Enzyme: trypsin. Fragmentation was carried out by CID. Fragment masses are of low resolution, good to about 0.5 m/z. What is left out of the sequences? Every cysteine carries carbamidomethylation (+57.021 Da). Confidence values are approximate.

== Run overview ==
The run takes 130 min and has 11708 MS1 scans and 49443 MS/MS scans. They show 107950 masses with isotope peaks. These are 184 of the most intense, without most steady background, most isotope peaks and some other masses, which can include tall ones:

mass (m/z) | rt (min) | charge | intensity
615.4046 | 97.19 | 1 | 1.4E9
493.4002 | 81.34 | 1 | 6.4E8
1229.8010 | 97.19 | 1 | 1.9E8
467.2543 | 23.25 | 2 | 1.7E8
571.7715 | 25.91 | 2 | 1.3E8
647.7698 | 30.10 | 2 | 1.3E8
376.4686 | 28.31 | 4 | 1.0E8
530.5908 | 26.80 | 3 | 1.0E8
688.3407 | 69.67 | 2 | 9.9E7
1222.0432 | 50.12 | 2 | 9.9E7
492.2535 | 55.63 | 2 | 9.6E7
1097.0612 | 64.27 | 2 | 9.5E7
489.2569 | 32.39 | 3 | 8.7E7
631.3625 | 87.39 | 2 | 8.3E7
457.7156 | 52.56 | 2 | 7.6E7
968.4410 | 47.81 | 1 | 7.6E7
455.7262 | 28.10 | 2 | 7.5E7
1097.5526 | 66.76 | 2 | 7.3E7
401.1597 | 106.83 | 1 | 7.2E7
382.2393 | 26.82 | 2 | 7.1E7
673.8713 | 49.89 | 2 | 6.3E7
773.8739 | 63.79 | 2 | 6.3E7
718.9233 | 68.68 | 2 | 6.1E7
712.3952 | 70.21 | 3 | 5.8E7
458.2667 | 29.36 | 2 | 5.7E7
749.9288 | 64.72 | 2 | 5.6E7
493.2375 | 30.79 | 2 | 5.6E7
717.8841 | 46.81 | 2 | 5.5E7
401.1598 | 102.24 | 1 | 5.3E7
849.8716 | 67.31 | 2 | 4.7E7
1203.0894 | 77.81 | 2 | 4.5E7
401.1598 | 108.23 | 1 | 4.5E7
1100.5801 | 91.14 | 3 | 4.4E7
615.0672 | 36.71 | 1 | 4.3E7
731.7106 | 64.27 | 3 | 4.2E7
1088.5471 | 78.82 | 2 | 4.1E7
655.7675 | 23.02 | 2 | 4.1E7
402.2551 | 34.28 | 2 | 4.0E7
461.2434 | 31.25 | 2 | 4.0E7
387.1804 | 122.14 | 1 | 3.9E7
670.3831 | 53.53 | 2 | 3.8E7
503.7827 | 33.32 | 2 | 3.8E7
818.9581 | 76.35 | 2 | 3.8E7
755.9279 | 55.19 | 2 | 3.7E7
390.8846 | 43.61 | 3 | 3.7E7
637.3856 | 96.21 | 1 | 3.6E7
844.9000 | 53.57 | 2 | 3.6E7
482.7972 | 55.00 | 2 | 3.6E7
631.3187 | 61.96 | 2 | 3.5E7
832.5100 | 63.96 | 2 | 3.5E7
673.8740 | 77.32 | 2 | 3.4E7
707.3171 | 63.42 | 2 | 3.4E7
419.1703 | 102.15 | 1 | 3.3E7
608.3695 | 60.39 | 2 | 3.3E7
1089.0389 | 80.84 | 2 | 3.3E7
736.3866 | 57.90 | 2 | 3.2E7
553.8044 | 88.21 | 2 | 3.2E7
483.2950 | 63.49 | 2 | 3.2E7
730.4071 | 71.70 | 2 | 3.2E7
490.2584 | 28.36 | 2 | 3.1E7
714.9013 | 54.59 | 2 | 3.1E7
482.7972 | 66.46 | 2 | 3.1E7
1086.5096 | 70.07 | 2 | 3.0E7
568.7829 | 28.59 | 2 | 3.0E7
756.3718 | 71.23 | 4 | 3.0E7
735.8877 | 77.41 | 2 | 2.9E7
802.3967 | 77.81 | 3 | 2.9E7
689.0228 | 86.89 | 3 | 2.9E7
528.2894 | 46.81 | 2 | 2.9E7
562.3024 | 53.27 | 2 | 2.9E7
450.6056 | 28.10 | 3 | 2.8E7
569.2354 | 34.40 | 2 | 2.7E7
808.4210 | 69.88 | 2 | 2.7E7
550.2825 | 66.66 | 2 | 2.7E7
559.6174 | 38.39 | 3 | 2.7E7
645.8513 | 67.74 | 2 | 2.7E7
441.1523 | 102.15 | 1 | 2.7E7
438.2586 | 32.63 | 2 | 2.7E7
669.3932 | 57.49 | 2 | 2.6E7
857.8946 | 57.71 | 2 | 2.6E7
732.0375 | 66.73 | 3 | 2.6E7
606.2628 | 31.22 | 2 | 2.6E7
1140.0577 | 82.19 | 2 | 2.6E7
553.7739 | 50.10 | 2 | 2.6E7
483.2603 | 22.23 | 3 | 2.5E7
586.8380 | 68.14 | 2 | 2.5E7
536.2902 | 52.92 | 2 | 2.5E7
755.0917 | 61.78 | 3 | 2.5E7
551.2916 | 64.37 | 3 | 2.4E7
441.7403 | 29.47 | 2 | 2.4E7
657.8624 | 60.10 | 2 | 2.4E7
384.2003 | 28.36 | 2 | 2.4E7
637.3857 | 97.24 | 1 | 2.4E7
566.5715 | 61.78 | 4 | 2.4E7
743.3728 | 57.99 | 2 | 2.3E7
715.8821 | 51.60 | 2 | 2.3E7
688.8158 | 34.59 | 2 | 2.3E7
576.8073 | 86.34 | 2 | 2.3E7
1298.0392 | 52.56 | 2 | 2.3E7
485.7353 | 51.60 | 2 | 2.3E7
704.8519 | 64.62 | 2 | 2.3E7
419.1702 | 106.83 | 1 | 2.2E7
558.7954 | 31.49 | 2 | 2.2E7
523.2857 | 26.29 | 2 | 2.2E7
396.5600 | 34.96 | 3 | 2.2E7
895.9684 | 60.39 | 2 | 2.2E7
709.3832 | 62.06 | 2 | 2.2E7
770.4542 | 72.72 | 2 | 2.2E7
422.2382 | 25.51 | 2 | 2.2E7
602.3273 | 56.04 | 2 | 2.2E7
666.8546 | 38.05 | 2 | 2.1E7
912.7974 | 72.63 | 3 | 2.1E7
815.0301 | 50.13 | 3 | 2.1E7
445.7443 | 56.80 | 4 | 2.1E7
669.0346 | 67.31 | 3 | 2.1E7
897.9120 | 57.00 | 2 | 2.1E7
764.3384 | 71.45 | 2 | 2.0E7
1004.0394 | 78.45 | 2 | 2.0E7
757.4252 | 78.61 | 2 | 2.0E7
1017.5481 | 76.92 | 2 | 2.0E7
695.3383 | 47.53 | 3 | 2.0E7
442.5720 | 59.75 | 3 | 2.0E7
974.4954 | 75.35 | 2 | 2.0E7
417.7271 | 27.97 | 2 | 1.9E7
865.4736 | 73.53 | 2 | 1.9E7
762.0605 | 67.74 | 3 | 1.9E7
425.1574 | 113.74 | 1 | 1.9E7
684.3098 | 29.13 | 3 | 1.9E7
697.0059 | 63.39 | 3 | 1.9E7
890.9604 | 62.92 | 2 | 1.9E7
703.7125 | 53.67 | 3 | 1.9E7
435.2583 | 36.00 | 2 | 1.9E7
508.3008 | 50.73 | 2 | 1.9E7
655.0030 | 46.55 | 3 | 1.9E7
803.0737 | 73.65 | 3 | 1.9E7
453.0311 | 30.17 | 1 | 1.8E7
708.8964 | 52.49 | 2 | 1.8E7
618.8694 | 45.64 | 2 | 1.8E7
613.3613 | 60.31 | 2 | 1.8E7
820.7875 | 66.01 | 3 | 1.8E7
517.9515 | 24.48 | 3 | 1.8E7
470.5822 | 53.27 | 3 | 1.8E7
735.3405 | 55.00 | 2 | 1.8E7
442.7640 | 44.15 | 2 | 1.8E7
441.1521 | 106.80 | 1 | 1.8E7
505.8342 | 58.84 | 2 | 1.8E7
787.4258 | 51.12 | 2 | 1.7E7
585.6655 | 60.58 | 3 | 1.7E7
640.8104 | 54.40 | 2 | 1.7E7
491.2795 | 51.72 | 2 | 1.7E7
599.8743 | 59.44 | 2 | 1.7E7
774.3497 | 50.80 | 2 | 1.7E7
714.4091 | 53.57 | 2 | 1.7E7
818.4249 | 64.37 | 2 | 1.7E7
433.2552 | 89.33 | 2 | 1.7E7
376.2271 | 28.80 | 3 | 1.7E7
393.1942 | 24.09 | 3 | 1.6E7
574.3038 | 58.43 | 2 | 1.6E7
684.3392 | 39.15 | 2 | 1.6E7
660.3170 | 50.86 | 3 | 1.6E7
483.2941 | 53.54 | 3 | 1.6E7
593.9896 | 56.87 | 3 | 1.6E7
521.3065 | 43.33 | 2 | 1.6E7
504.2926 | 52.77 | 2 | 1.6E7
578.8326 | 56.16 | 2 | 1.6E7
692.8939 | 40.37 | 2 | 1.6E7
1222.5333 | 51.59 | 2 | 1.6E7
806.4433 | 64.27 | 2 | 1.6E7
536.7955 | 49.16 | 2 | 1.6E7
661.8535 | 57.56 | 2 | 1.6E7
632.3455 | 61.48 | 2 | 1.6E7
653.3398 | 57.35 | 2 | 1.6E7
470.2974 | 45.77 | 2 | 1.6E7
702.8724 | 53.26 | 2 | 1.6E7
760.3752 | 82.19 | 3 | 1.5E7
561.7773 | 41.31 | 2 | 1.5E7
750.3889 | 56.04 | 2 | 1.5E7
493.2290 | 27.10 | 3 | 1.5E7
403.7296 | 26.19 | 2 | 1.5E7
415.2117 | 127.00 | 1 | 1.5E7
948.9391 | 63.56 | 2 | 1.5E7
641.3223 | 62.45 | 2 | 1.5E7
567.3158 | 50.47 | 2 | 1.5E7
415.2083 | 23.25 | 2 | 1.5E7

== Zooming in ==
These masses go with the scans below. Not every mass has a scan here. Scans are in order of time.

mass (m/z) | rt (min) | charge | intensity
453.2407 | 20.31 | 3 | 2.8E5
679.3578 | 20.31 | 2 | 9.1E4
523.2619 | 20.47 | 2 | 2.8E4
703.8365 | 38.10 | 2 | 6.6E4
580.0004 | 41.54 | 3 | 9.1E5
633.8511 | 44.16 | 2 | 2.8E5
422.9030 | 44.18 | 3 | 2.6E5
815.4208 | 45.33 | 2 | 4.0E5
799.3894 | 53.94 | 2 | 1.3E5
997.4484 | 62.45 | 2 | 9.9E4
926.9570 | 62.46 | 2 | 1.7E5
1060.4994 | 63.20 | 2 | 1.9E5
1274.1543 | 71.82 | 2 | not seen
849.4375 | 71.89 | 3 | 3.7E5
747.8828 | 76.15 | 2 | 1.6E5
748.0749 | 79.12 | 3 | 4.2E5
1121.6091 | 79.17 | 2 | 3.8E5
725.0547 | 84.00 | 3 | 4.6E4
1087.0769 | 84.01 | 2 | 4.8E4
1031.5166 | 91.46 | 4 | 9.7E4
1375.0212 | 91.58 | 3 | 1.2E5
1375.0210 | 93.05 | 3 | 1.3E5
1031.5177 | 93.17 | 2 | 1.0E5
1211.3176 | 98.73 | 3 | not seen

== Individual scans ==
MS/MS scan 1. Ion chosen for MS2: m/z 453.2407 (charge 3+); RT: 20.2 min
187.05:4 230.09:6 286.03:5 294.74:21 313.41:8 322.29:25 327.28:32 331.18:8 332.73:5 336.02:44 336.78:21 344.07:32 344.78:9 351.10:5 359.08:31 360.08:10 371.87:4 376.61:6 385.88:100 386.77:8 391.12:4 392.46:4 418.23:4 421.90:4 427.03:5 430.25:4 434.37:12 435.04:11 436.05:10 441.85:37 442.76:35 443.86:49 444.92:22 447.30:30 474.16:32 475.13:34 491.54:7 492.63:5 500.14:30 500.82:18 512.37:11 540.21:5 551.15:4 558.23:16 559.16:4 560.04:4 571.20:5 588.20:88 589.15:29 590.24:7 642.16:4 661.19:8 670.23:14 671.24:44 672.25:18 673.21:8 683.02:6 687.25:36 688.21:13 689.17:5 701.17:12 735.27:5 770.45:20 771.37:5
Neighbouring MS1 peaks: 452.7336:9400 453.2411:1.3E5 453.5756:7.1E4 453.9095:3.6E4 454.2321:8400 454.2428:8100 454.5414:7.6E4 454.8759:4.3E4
Identified fragments:
y_3 +PSR 359.08
y_4 +D 474.16
y_5 +N 588.20
y_5^2+ 294.74
y_6 +V 687.25
y_6^2+ 344.07
b_5 558.23
b_6 +L 671.24
b_6^2+ 336.02
b_7 +V 770.45
b_7^2+ 385.88
b_9^2+ +ND 500.14
y_6-NH3 670.23
b_6-H2O^2+ 327.28
parent-H2O^3+ 447.30
y_3 iso1 360.08
b_5 iso1 559.16
y_5 iso1 589.15
b_6 iso1 672.25
y_6 iso1 688.21
b_7 iso1 771.37
Leading candidate: KAEQTLVNDPSR
Posterior probability: 90%

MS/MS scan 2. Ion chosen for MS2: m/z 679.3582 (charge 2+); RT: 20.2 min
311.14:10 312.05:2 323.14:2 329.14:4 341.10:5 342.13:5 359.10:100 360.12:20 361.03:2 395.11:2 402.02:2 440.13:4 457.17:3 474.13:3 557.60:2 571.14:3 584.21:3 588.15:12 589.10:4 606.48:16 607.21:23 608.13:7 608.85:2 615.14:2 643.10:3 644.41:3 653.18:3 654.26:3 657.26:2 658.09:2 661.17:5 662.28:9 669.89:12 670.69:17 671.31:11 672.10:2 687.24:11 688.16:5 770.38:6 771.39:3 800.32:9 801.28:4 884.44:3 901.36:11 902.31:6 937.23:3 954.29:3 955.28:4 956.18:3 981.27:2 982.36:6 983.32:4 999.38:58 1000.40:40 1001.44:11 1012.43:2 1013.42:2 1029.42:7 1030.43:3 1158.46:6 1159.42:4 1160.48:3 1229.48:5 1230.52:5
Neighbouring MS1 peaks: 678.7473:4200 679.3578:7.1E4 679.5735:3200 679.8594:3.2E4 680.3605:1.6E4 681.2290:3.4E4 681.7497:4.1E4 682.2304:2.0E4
The same neutral mass as scan 1, at another charge and at about the same time. Shared peaks include that scan's b_6, b_7, y_3, y_4, y_5 and y_6.
Identified fragments:
y_3 +PSR 359.10
y_4 +D 474.13
y_5 +N 588.15
y_6 +V 687.24
y_7 +L 800.32
y_8 +T 901.36
y_9 +Q 1029.42
y_10 +E 1158.46
y_11 +A 1229.48
b_3 +KAE 329.14
b_4 +Q 457.17
b_6 +TL 671.31
b_7 +V 770.38
b_9 +ND 999.38
y_3-H2O 341.10
y_3-NH3 342.13
y_9-NH3 1012.43
y_11-H2O^2+ 606.48
b_3-H2O 311.14
b_4-NH3 440.13
b_6-H2O 653.18
b_6-NH3 654.26
b_9-NH3 982.36
y_3 iso1 360.12
y_5 iso1 589.10
y_6 iso1 688.16
b_7 iso1 771.39
y_7 iso1 801.28
y_8 iso1 902.31
b_9-NH3 iso1 983.32
b_9 iso1 1000.40
y_9 iso1 1030.43
y_10 iso1 1159.42
y_11 iso1 1230.52
Leading candidate: KAEQTLVNDPSR
Posterior probability: 99%

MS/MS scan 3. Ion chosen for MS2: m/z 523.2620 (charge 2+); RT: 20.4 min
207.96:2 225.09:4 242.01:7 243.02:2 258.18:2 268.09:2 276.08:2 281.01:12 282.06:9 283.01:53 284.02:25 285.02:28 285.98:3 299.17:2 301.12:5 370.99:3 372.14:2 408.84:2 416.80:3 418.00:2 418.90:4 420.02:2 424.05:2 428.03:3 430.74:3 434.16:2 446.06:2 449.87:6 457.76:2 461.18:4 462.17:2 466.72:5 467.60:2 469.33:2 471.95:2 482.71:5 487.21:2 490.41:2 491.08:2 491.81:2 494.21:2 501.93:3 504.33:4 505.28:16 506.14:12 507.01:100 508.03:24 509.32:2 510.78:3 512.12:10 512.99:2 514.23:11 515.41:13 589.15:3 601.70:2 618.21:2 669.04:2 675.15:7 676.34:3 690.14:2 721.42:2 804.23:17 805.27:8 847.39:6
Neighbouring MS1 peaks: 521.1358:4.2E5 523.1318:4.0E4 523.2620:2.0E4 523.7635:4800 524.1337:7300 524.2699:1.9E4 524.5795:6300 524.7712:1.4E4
Identified fragments:
y_2 +EK 276.08
y_4 +ND 505.28
y_6 +GL 675.15
y_7 +E 804.23
b_2 +IQ 242.01
b_3 +E 370.99
b_4 +G 428.03
b_2-NH3 225.09
parent-H2O^2+ 514.23
y_6 iso1 676.34
y_7 iso1 805.27
Leading candidate: IQEGLNDEK
Posterior probability: 90%

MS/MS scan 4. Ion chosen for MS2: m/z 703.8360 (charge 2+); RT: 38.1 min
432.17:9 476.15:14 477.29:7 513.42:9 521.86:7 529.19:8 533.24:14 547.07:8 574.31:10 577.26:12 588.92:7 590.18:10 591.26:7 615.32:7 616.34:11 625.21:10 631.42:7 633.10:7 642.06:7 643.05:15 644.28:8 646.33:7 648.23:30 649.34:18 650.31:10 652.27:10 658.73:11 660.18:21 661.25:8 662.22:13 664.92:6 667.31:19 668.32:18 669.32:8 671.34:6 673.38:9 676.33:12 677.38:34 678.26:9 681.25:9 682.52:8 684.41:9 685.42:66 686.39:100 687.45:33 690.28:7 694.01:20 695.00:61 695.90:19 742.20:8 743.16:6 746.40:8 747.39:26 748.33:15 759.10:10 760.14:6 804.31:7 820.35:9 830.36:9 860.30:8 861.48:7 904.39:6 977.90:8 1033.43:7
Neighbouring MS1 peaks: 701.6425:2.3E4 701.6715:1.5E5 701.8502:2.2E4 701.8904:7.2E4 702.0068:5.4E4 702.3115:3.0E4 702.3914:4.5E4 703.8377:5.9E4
Identified fragments:
y_4 476.15
y_5 +T 577.26
y_6 +A 648.23
y_7 +V 747.39
y_11^2+ 588.92
y_12^2+ +D 646.33
b_4 432.17
b_5 +D 547.07
b_6 +I 660.18
b_8 +VA 830.36
b_5-H2O 529.19
b_7-NH3 742.20
parent-H2O^2+ 695.00
b_6 iso1 661.25
y_7 iso1 748.33
Leading candidate: DDNSDIVATDTIK
Posterior probability: 99%

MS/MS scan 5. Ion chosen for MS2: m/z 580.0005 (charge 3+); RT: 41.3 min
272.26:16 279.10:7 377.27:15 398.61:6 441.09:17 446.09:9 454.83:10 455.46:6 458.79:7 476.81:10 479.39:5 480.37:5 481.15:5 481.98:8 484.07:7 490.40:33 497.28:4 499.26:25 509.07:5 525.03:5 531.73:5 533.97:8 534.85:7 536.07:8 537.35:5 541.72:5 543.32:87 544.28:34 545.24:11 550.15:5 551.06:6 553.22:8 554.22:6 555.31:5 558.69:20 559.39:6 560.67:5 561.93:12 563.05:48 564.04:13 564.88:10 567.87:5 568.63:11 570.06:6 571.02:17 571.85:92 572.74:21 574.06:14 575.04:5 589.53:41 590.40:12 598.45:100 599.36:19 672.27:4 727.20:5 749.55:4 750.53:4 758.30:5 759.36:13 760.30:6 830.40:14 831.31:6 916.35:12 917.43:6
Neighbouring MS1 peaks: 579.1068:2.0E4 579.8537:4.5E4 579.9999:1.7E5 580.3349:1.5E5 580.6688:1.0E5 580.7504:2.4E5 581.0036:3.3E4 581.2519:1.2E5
Identified fragments:
y_4 446.09
y_5 +P 543.32
y_5^2+ 272.26
y_6 +E 672.27
y_7 +S 759.36
y_8 +A 830.40
b_9^2+ 454.83
b_10^2+ +A 490.40
b_11^2+ +S 533.97
b_12^2+ +E 598.45
b_12-H2O^2+ 589.53
parent-H2O^3+ 574.06
y_5 iso1 544.28
y_7 iso1 760.30
y_8 iso1 831.31
Leading candidate: KLIGATNPLASEPGTIR
Posterior probability: 45%
Other candidates: KIIGATNPLASEPGTIR (45%)

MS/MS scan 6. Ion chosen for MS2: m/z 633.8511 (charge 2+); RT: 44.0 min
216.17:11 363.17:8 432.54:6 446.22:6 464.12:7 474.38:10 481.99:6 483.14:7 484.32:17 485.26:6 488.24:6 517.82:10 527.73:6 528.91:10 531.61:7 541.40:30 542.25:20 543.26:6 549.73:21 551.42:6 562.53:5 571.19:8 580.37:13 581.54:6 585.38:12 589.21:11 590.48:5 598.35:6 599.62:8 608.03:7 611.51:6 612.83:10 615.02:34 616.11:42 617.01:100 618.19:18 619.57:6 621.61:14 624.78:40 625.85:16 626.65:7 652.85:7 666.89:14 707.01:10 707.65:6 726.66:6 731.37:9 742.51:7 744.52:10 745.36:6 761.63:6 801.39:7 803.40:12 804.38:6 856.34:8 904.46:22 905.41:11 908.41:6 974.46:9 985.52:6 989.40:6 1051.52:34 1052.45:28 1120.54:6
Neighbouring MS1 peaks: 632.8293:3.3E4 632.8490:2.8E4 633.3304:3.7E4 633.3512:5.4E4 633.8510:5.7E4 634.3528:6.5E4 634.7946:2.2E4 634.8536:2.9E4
Identified fragments:
y_4 474.38
y_5 +D 589.21
y_7 +TI 803.40
y_8 +T 904.46
y_9 +F 1051.52
y_10^2+ +K 590.48
b_2 +SK 216.17
b_3 +F 363.17
b_4 +T 464.12
b_8 908.41
b_10 +VL 1120.54
y_5-H2O 571.19
b_4-H2O 446.22
b_9-H2O 989.40
parent-H2O^2+ 624.78
y_7 iso1 804.38
y_8 iso1 905.41
y_9 iso1 1052.45
Leading candidate: SKFTTIDDVLK
Posterior probability: 99%

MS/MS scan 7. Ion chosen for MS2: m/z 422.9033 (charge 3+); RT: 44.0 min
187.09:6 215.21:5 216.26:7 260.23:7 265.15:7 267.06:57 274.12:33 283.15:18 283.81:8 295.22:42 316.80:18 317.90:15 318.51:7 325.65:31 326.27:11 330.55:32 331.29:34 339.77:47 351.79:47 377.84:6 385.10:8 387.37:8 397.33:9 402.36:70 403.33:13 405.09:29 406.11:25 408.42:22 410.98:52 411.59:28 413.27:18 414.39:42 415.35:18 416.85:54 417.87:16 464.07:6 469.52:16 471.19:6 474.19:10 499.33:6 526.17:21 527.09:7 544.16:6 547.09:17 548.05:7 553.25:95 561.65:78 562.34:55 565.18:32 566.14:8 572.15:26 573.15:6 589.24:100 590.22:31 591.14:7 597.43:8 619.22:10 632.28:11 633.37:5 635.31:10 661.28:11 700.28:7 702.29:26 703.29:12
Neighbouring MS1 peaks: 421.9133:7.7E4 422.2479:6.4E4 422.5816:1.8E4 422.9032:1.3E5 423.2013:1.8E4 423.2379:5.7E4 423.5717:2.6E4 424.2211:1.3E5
The same neutral mass as scan 6, in a different charge state and at about the same time. Shared peaks include that scan's b_4, y_4 and y_5.
Identified fragments:
y_2 +LK 260.23
y_4 +DV 474.19
y_5 +D 589.24
y_5^2+ 295.22
y_6 +I 702.29
y_6^2+ 351.79
y_7^2+ +T 402.36
y_9^2+ +FT 526.17
b_4 464.07
b_5 +T 565.18
b_5^2+ 283.15
b_6^2+ +I 339.77
b_7^2+ +D 397.33
parent-H2O^3+ 416.85
b_5 iso1 566.14
y_6 iso1 703.29
Leading candidate: SKFTTIDDVLK
Posterior probability: 99%

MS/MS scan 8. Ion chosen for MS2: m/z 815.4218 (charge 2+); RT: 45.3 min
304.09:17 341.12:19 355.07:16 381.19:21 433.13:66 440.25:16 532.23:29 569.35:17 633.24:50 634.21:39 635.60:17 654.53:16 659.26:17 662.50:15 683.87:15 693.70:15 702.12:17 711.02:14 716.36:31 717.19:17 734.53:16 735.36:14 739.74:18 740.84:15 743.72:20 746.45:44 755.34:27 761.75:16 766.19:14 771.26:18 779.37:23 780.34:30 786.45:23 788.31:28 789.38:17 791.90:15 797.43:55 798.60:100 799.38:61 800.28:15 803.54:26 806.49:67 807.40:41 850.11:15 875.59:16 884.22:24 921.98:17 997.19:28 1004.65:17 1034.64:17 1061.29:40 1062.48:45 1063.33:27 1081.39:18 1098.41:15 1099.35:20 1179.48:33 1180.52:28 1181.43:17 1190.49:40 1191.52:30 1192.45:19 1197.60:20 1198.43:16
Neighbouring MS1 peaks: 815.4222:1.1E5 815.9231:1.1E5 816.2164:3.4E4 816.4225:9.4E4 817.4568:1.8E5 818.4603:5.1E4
Identified fragments:
y_2 +ER 304.09
y_3 +E 433.13
y_4 +V 532.23
y_5 +T 633.24
y_6 +L 746.45
y_9 +GEE 1061.29
y_10 +E 1190.49
y_13^2+ +AAV 716.36
b_4 341.12
b_5 +V 440.25
b_6 +E 569.35
b_8 +GE 755.34
b_11 +ELT 1098.41
b_12 +V 1197.60
b_12-H2O 1179.48
parent-H2O^2+ 806.49
b_12-H2O iso1 1180.52
y_10 iso1 1191.52
b_12 iso1 1198.43
Leading candidate: VVAAVEGEELTVEER
Posterior probability: 99%

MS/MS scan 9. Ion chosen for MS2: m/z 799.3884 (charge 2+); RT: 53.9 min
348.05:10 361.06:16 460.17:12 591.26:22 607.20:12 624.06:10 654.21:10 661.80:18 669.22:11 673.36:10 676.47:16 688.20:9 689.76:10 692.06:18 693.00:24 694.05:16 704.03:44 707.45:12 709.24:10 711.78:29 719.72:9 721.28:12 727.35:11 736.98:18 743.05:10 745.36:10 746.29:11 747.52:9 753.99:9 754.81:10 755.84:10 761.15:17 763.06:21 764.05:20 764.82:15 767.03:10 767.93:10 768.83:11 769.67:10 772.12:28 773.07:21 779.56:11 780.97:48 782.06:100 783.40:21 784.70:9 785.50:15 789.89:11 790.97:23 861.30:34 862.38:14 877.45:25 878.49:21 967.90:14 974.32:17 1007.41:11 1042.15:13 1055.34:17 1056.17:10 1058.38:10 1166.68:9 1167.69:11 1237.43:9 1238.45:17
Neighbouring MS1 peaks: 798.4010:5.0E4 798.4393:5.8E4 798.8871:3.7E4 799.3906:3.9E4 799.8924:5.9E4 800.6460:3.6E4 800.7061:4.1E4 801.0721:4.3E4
Identified fragments:
y_3 +DAR 361.06
y_4 +V 460.17
y_5 +M 591.26
y_8 +GNV 861.30
y_9 +I 974.32
b_3 +IYA 348.05
b_5 +EM(+15.99) 624.06
b_9 1007.41
b_11 +MV 1237.43
a_6 709.24
y_8 iso1 862.38
Leading candidate: IYAEM(+15.99)IGNVMVDAR
Posterior probability: 98%

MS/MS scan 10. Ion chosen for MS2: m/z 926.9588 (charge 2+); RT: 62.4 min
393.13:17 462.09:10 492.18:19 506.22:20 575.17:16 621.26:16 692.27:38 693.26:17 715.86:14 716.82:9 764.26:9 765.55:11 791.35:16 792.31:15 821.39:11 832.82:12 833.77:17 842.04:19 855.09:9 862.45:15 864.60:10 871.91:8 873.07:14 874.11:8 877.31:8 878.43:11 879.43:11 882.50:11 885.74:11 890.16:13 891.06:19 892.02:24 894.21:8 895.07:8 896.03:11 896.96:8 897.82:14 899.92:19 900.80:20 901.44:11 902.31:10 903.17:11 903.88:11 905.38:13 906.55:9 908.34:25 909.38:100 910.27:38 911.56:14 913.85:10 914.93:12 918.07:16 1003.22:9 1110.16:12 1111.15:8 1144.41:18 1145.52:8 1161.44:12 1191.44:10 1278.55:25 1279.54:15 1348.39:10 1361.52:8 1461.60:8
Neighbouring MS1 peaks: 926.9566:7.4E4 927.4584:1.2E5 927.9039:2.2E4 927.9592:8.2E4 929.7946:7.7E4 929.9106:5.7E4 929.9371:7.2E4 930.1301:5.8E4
Identified fragments:
y_3 +FAR 393.13
y_4 +V 492.18
y_5 +E 621.26
y_6 +A 692.27
y_7 +V 791.35
y_8 +A 862.45
y_11 +NNT 1191.44
y_12 +S 1278.55
y_15^2+ +CMI 842.04
b_4 462.09
b_5 +I 575.17
b_8 +SNN 890.16
b_11 +TAV 1161.44
b_13 +AE 1361.52
b_11-NH3 1144.41
parent-H2O^2+ 918.07
y_6 iso1 693.26
b_11-NH3 iso1 1145.52
y_12 iso1 1279.54
Leading candidate: AVCMISNNTAVAEVFAR
Posterior probability: 99%

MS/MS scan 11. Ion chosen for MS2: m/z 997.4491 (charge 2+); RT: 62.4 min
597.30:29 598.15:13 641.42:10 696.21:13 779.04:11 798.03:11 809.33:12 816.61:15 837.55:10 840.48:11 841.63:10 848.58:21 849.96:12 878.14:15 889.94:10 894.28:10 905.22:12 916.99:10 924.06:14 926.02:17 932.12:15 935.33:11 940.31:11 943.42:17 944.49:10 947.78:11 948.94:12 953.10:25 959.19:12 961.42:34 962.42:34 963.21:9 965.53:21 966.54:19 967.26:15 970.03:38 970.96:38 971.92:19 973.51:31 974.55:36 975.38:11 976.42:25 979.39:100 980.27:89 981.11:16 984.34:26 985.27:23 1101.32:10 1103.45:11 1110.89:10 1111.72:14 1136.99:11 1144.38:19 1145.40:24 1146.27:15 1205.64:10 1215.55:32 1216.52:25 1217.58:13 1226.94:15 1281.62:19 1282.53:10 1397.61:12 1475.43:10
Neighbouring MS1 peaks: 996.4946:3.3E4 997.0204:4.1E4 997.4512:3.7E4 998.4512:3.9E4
Identified fragments:
y_5 597.30
y_6 +V 696.21
y_7 +L 809.33
y_10 +GDY 1144.38
y_11 +A 1215.55
y_17^2+ 932.12
b_7 779.04
b_13 1397.61
y_5 iso1 598.15
y_11 iso1 1216.52
Leading candidate: MEDSGCVAGDYLVYVSTK
Posterior probability: 90%

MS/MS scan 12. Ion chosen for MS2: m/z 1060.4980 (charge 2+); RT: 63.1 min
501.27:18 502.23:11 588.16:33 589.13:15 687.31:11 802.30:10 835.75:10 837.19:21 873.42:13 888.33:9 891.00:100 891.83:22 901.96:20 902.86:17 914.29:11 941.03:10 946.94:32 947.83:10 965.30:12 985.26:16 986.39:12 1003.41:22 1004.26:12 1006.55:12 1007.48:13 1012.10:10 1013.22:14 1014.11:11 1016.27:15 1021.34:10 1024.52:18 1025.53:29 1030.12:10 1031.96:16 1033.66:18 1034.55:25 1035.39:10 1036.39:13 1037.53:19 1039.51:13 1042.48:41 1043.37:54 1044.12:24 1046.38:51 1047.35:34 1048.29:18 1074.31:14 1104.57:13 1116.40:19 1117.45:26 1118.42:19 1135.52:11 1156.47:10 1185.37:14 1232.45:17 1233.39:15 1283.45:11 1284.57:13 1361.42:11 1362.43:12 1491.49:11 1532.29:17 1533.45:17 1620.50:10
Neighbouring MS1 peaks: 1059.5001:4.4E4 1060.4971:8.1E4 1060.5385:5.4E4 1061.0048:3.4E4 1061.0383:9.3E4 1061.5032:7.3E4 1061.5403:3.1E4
Identified fragments:
y_5 501.27
y_6 +S 588.16
y_7 +V 687.31
y_8 +D 802.30
y_10 +PF 1046.38
y_11 +A 1117.45
y_12 +D 1232.45
y_13 +E 1361.42
b_8 888.33
b_9 +D 1003.41
b_10 +A 1074.31
b_9-H2O 985.26
y_6 iso1 589.13
b_9-H2O iso1 986.39
b_9 iso1 1004.26
y_10 iso1 1047.35
y_11 iso1 1118.42
y_12 iso1 1233.39
Leading candidate: IQADMAEEDAPFDVSPLSGK
Posterior probability: 90%

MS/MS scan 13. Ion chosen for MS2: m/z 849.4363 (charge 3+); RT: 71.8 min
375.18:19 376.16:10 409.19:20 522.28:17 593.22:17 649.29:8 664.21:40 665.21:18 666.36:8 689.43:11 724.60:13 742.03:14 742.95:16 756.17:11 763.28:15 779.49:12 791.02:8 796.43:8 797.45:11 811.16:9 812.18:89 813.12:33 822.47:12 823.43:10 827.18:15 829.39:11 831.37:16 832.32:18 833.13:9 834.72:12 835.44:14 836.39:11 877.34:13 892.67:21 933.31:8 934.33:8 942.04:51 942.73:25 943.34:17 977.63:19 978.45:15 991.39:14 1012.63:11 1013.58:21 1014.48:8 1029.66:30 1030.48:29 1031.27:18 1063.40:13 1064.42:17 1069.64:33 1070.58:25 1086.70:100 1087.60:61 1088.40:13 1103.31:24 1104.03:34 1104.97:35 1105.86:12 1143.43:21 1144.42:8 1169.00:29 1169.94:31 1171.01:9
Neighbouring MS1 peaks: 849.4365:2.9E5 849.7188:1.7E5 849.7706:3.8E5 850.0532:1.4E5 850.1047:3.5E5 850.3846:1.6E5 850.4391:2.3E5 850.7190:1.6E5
Identified fragments:
y_3 +AYR 409.19
y_4 +I 522.28
y_5 +A 593.22
y_6 +A 664.21
y_7 +V 763.28
y_8 +N 877.34
y_9 +W 1063.40
y_12^2+ +QGE 689.43
y_19^2+ 1086.70
y_20^2+ +L 1143.43
b_3 +NFL 375.18
b_7 829.39
b_11^2+ 649.29
b_14^2+ +GEW 835.44
b_15^2+ +N 892.67
b_16^2+ +V 942.04
b_17^2+ +A 977.63
b_19^2+ +AI 1069.64
b_20^2+ +A 1104.97
y_6 iso1 665.21
Leading candidate: NFLPGYHQVIQGEWNVAAIAYR
Posterior probability: 99%

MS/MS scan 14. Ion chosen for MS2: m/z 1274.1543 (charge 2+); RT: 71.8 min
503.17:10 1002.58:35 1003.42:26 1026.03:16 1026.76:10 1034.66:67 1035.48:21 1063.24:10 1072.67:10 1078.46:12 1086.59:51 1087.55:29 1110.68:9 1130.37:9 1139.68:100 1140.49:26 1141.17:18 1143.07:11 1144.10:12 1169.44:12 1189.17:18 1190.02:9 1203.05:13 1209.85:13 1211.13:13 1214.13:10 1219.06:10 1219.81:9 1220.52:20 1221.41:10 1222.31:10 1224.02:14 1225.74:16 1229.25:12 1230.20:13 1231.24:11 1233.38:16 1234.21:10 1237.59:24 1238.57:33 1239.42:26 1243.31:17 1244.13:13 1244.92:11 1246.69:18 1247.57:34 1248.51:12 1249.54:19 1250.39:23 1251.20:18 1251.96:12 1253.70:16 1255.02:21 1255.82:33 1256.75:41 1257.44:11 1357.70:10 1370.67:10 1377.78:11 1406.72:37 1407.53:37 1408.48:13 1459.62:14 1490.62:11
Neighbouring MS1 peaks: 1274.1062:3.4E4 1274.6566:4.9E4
Identified fragments:
y_11 1249.54
y_12 +Q 1377.78
y_13 +I 1490.62
y_19^2+ 1086.59
y_20^2+ +L 1143.07
b_10 1169.44
Leading candidate: NFLPGYHQVIQGEWNVAAIAYR via the M+1 peak
Posterior probability: 60%

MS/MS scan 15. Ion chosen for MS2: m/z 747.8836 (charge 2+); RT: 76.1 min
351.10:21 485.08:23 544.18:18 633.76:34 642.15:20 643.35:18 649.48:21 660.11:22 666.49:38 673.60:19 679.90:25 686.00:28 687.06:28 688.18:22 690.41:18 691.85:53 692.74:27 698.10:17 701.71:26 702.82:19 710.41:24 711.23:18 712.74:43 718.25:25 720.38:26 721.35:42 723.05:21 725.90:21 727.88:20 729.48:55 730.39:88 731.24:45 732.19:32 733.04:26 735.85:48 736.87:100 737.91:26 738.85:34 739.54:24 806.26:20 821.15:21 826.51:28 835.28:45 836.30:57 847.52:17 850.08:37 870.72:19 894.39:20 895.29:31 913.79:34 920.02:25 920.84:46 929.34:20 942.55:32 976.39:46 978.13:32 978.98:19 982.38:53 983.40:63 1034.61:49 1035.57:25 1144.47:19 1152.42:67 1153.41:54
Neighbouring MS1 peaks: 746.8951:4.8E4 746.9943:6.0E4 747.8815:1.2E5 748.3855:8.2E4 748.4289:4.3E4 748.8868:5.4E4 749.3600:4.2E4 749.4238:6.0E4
Identified fragments:
y_3 +GFK 351.10
y_6 +QLE 721.35
y_7 +N 835.28
y_8 +F 982.38
y_10 +GL 1152.42
y_13^2+ +GGI 690.41
b_7 660.11
b_11 1144.47
b_7-H2O 642.15
a_6 485.08
parent-H2O^2+ 738.85
y_10 iso1 1153.41
Leading candidate: DGGIGLFNQLEGFK
Posterior probability: 90%

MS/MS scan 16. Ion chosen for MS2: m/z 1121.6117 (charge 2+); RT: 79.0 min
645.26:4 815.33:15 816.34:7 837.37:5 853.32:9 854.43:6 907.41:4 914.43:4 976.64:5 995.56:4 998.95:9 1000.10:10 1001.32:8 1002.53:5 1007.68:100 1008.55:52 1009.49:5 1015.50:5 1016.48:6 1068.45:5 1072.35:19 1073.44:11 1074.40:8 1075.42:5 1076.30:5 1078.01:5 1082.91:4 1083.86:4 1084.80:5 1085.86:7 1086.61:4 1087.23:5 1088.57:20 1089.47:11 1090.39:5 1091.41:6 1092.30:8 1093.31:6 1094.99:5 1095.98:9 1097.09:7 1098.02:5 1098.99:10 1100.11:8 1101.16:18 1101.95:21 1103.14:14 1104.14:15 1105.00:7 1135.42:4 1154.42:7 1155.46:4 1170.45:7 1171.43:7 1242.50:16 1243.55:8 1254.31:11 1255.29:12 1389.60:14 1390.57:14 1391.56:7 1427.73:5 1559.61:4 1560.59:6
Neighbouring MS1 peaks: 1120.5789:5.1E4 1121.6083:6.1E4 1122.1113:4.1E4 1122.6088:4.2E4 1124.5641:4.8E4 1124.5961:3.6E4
Identified fragments:
y_7 645.26
y_9 +GL 815.33
y_10 +V 914.43
y_11 +T 1015.50
y_12 +G 1072.35
y_14 +GL 1242.50
y_15 +F 1389.60
y_22^2+ 1007.68
b_9 853.32
b_12 +FGL 1170.45
b_15 +GTV 1427.73
y_9 iso1 816.34
b_9 iso1 854.43
y_12 iso1 1073.44
y_14 iso1 1243.55
y_15 iso1 1390.57
Leading candidate: VEPGSNVAVFGLGTVGLAVAEGAK
Posterior probability: 90%

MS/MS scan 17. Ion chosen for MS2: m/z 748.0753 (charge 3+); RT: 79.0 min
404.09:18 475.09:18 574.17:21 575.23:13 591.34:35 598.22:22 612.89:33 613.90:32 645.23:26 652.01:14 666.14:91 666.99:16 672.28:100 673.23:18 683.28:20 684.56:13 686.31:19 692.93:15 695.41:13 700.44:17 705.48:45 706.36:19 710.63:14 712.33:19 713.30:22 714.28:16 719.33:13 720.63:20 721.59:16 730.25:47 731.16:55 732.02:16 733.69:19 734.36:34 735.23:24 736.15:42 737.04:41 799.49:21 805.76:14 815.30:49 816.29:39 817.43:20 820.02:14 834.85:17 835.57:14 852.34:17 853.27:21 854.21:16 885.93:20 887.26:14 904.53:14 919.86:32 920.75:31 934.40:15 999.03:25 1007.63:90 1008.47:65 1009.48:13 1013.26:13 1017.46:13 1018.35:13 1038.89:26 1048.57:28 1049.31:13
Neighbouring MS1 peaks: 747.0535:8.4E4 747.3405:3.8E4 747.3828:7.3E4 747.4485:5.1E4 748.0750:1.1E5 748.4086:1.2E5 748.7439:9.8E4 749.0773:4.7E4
Same neutral mass as scan 16, at another charge and at about the same time. Shared peaks include scan 16's b_9, y_7, y_9 and y_22^2+.
Identified fragments:
y_4 404.09
y_5 +A 475.09
y_6 +V 574.17
y_7 +A 645.23
y_9 +GL 815.30
y_15^2+ 695.41
y_22^2+ 1007.63
b_7 683.28
b_9 +AV 853.27
b_17^2+ 799.49
b_18^2+ +A 834.85
b_20^2+ +VA 919.86
b_23^2+ +EGA 1048.57
b_15-H2O^2+ 705.48
Leading candidate: VEPGSNVAVFGLGTVGLAVAEGAK
Posterior probability: 90%

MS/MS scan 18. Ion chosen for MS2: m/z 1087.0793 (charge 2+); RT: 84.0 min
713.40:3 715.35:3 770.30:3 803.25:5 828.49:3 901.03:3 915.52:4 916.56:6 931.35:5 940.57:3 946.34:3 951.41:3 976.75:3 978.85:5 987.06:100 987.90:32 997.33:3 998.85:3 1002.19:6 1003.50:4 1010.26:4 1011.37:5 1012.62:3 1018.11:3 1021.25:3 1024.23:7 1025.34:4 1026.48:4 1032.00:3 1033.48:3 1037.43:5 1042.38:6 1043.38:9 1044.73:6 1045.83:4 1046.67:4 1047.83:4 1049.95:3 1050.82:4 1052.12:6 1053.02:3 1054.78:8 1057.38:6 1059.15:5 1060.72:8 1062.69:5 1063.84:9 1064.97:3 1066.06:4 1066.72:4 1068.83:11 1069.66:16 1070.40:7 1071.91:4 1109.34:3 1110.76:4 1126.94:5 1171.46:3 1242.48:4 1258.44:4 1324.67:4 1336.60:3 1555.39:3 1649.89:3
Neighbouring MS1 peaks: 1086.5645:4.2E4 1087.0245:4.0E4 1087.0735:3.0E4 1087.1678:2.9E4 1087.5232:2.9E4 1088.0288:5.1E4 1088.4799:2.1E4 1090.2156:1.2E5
Identified fragments:
y_6 715.35
y_7 +L 828.49
y_8 +S 915.52
y_9 +Q 1043.38
y_10 +Q 1171.46
y_11 +A 1242.48
b_8 931.35
b_11 +AQQ 1258.44
Leading candidate: AIEIFEDIAQQSLNNNLLK
Posterior probability: 90%

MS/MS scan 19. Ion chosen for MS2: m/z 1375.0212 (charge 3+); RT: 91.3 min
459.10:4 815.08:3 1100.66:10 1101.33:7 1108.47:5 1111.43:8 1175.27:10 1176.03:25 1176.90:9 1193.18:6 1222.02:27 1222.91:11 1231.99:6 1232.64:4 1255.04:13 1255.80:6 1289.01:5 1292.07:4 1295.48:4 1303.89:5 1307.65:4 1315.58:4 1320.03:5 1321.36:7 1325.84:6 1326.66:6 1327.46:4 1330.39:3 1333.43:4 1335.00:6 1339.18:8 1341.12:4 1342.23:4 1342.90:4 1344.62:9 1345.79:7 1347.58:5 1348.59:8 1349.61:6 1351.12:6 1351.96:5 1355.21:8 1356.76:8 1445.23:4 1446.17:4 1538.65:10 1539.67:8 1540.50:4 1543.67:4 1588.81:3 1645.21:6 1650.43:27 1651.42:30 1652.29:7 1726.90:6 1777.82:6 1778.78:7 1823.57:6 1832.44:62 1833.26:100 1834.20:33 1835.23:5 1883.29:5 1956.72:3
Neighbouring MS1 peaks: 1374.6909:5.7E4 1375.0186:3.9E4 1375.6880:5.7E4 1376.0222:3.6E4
Identified fragments:
y_23^2+ 1176.03
y_24^2+ +I 1232.64
y_30^2+ 1538.65
y_32^2+ +NV 1645.21
y_33^2+ +Y 1726.90
y_35^2+ +PD 1833.26
y_11-H2O 1111.43
Leading candidate: VIFVPDYNVSVAELLIPASELSQHISTAGM(+15.99)EASGTSN(+0.98)MK
Posterior probability: 30%
Other candidates: VIFVPDYNVSVAELLIPASELSQHISTAGM(+15.99)EASGTSNMK via the M+1 peak (10%); VIFVPDYNVSVAELLIPASELSQ(+0.98)HISTAGM(+15.99)EASGTSNMK (10%); VIFVPDYNVSVAELLIPASELSQ(+0.98)HISTAGMEASGTSNM(+15.99)K (5%)

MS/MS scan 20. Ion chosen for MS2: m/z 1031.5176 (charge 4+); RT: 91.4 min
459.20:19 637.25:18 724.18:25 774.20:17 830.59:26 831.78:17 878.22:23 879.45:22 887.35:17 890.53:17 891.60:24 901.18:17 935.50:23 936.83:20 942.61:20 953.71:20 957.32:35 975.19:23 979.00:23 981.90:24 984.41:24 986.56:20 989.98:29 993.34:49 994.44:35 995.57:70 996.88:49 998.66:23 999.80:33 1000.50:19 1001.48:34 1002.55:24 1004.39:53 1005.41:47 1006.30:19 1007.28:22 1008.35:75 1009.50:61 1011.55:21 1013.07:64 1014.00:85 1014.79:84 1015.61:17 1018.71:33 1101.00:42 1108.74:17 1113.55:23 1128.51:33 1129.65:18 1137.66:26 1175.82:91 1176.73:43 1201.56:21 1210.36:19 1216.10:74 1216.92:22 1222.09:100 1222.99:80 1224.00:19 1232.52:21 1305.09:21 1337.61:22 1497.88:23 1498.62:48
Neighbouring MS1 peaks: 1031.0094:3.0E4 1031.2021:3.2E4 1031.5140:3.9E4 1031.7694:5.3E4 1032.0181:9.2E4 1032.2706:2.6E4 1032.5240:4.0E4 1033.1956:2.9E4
Identified fragments:
y_6 637.25
y_7 +S 724.18
y_11 1128.51
y_23^2+ 1175.82
y_24^2+ +I 1232.52
y_29^3+ 996.88
y_35^3+ 1222.09
b_4 459.20
b_28^2+ 1497.88
y_11 iso1 1129.65
Leading candidate: VIFVPDYNVSVAELLIPASELSQHISTAGM(+15.99)EASGTSNMK via the M+1 peak
Posterior probability: 55%

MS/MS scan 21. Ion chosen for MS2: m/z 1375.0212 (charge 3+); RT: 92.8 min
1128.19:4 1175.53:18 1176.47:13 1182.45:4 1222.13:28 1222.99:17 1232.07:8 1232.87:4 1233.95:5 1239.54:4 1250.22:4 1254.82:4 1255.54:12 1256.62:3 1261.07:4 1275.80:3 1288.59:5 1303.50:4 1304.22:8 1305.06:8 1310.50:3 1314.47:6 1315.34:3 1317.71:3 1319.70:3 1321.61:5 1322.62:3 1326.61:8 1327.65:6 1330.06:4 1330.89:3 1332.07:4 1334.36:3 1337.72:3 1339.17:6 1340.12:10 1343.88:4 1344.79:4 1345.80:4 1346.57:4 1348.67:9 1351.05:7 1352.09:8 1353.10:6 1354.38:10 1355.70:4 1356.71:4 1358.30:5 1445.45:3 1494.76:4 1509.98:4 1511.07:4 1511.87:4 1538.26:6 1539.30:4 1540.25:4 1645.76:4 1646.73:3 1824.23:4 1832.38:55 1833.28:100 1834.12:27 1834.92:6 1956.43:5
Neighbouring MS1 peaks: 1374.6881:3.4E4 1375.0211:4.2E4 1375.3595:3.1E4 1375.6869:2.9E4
Identified fragments:
y_23^2+ 1175.53
y_24^2+ +I 1232.07
y_25^2+ +L 1288.59
y_28^2+ +AEL 1445.45
y_29^2+ +V 1494.76
y_30^2+ +S 1538.26
y_35^2+ 1832.38
y_35^3+ 1222.13
y_37^3+ +FV 1304.22
Leading candidate: VIFVPDYNVSVAELLIPASELSQHISTAGM(+15.99)EASGTSNMK via the M+1 peak
Posterior probability: 55%
Other candidates: VIFVPDYNVSVAELLIPASELSQHISTAGMEASGTSNM(+15.99)K via the M+1 peak (35%)

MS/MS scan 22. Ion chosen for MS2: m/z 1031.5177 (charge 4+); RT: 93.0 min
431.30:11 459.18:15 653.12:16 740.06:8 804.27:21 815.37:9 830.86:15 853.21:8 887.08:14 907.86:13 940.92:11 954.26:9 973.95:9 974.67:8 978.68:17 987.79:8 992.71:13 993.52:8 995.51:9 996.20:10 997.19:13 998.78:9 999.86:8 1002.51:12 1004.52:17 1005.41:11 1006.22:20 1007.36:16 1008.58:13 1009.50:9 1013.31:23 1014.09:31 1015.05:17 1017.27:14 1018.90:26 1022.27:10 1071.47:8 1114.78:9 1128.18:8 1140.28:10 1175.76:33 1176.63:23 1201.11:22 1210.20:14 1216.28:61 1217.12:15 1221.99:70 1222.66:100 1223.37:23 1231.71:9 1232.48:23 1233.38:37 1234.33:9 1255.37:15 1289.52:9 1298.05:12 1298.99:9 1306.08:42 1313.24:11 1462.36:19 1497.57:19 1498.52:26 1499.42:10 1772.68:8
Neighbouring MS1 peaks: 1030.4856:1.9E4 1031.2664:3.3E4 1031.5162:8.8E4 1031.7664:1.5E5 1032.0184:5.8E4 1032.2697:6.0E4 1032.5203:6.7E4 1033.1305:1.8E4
Identified fragments:
y_6 653.12
y_7 +S 740.06
y_10 +MEA 1071.47
y_11 +G 1128.18
y_23^2+ 1175.76
y_24^2+ +I 1232.48
y_35^3+ 1221.99
b_4 459.18
b_11 1233.38
b_16 1772.68
b_19^2+ +PAS 1014.09
b_27^2+ 1462.36
b_28^2+ +A 1497.57
b_11 iso1 1234.33
Leading candidate: VIFVPDYNVSVAELLIPASELSQHISTAGMEASGTSNM(+15.99)K via the M+1 peak
Posterior probability: 80%
Other candidates: VIFVPDYNVSVAELLIPASELSQHISTAGM(+15.99)EASGTSNMK via the M+1 peak (10%)

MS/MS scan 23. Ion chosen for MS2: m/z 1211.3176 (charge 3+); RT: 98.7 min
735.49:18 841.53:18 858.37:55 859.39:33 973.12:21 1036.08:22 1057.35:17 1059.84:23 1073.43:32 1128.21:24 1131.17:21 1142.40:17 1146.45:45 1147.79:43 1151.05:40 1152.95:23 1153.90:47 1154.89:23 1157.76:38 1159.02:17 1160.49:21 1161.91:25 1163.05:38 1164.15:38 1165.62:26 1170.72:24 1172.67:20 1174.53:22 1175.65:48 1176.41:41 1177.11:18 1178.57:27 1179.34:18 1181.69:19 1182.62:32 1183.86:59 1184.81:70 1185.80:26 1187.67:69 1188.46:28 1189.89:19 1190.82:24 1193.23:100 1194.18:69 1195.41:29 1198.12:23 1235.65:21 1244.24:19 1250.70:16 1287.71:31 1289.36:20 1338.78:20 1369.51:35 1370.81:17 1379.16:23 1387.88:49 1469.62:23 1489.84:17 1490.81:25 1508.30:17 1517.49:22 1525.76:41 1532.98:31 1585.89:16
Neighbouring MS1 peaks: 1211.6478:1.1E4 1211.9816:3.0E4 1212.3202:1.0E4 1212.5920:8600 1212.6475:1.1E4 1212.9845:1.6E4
Identified fragments:
y_8 858.37
y_14 1469.62
y_14^2+ 735.49
y_21^2+ 1147.79
y_27^2+ 1489.84
y_28^2+ +A 1525.76
b_10 1057.35
b_23^2+ 1244.24
b_24^2+ +S 1287.71
b_26^2+ +TV 1387.88
y_8-NH3 841.53
b_12-NH3 1250.70
y_8 iso1 859.39
Leading candidate: GLIEAVAENCPLAFIHIISNPLNSTVPIAAEVMK
Posterior probability: 80%

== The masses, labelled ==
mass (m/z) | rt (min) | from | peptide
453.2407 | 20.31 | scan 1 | KAEQTLVNDPSR
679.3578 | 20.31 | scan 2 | KAEQTLVNDPSR
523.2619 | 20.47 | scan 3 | IQEGLNDEK
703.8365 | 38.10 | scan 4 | DDNSDIVATDTIK
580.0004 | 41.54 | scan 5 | KLIGATNPLASEPGTIR (I or L uncertain)
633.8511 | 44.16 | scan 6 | SKFTTIDDVLK
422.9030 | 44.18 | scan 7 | SKFTTIDDVLK
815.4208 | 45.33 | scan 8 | VVAAVEGEELTVEER
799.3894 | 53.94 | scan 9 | IYAEM(+15.99)IGNVMVDAR
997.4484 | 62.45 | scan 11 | MEDSGCVAGDYLVYVSTK
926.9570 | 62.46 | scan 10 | AVCMISNNTAVAEVFAR
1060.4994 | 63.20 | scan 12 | IQADMAEEDAPFDVSPLSGK
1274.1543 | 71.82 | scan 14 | NFLPGYHQVIQGEWNVAAIAYR via the M+1 peak (uncertain)
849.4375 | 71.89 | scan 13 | NFLPGYHQVIQGEWNVAAIAYR
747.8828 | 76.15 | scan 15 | DGGIGLFNQLEGFK
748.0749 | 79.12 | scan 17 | VEPGSNVAVFGLGTVGLAVAEGAK
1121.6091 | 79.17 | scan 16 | VEPGSNVAVFGLGTVGLAVAEGAK
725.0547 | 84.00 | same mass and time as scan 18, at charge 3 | AIEIFEDIAQQSLNNNLLK
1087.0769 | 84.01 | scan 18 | AIEIFEDIAQQSLNNNLLK
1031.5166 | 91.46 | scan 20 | VIFVPDYNVSVAELLIPASELSQHISTAGM(+15.99)EASGTSNMK via the M+1 peak (uncertain)
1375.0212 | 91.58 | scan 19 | VIFVPDYNVSVAELLIPASELSQHISTAGM(+15.99)EASGTSN(+0.98)MK (only a guess)
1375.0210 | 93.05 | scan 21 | VIFVPDYNVSVAELLIPASELSQHISTAGM(+15.99)EASGTSNMK via the M+1 peak (site uncertain)
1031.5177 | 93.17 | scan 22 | VIFVPDYNVSVAELLIPASELSQHISTAGMEASGTSNM(+15.99)K via the M+1 peak (site uncertain)
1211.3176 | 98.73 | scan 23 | GLIEAVAENCPLAFIHIISNPLNSTVPIAAEVMK (uncertain)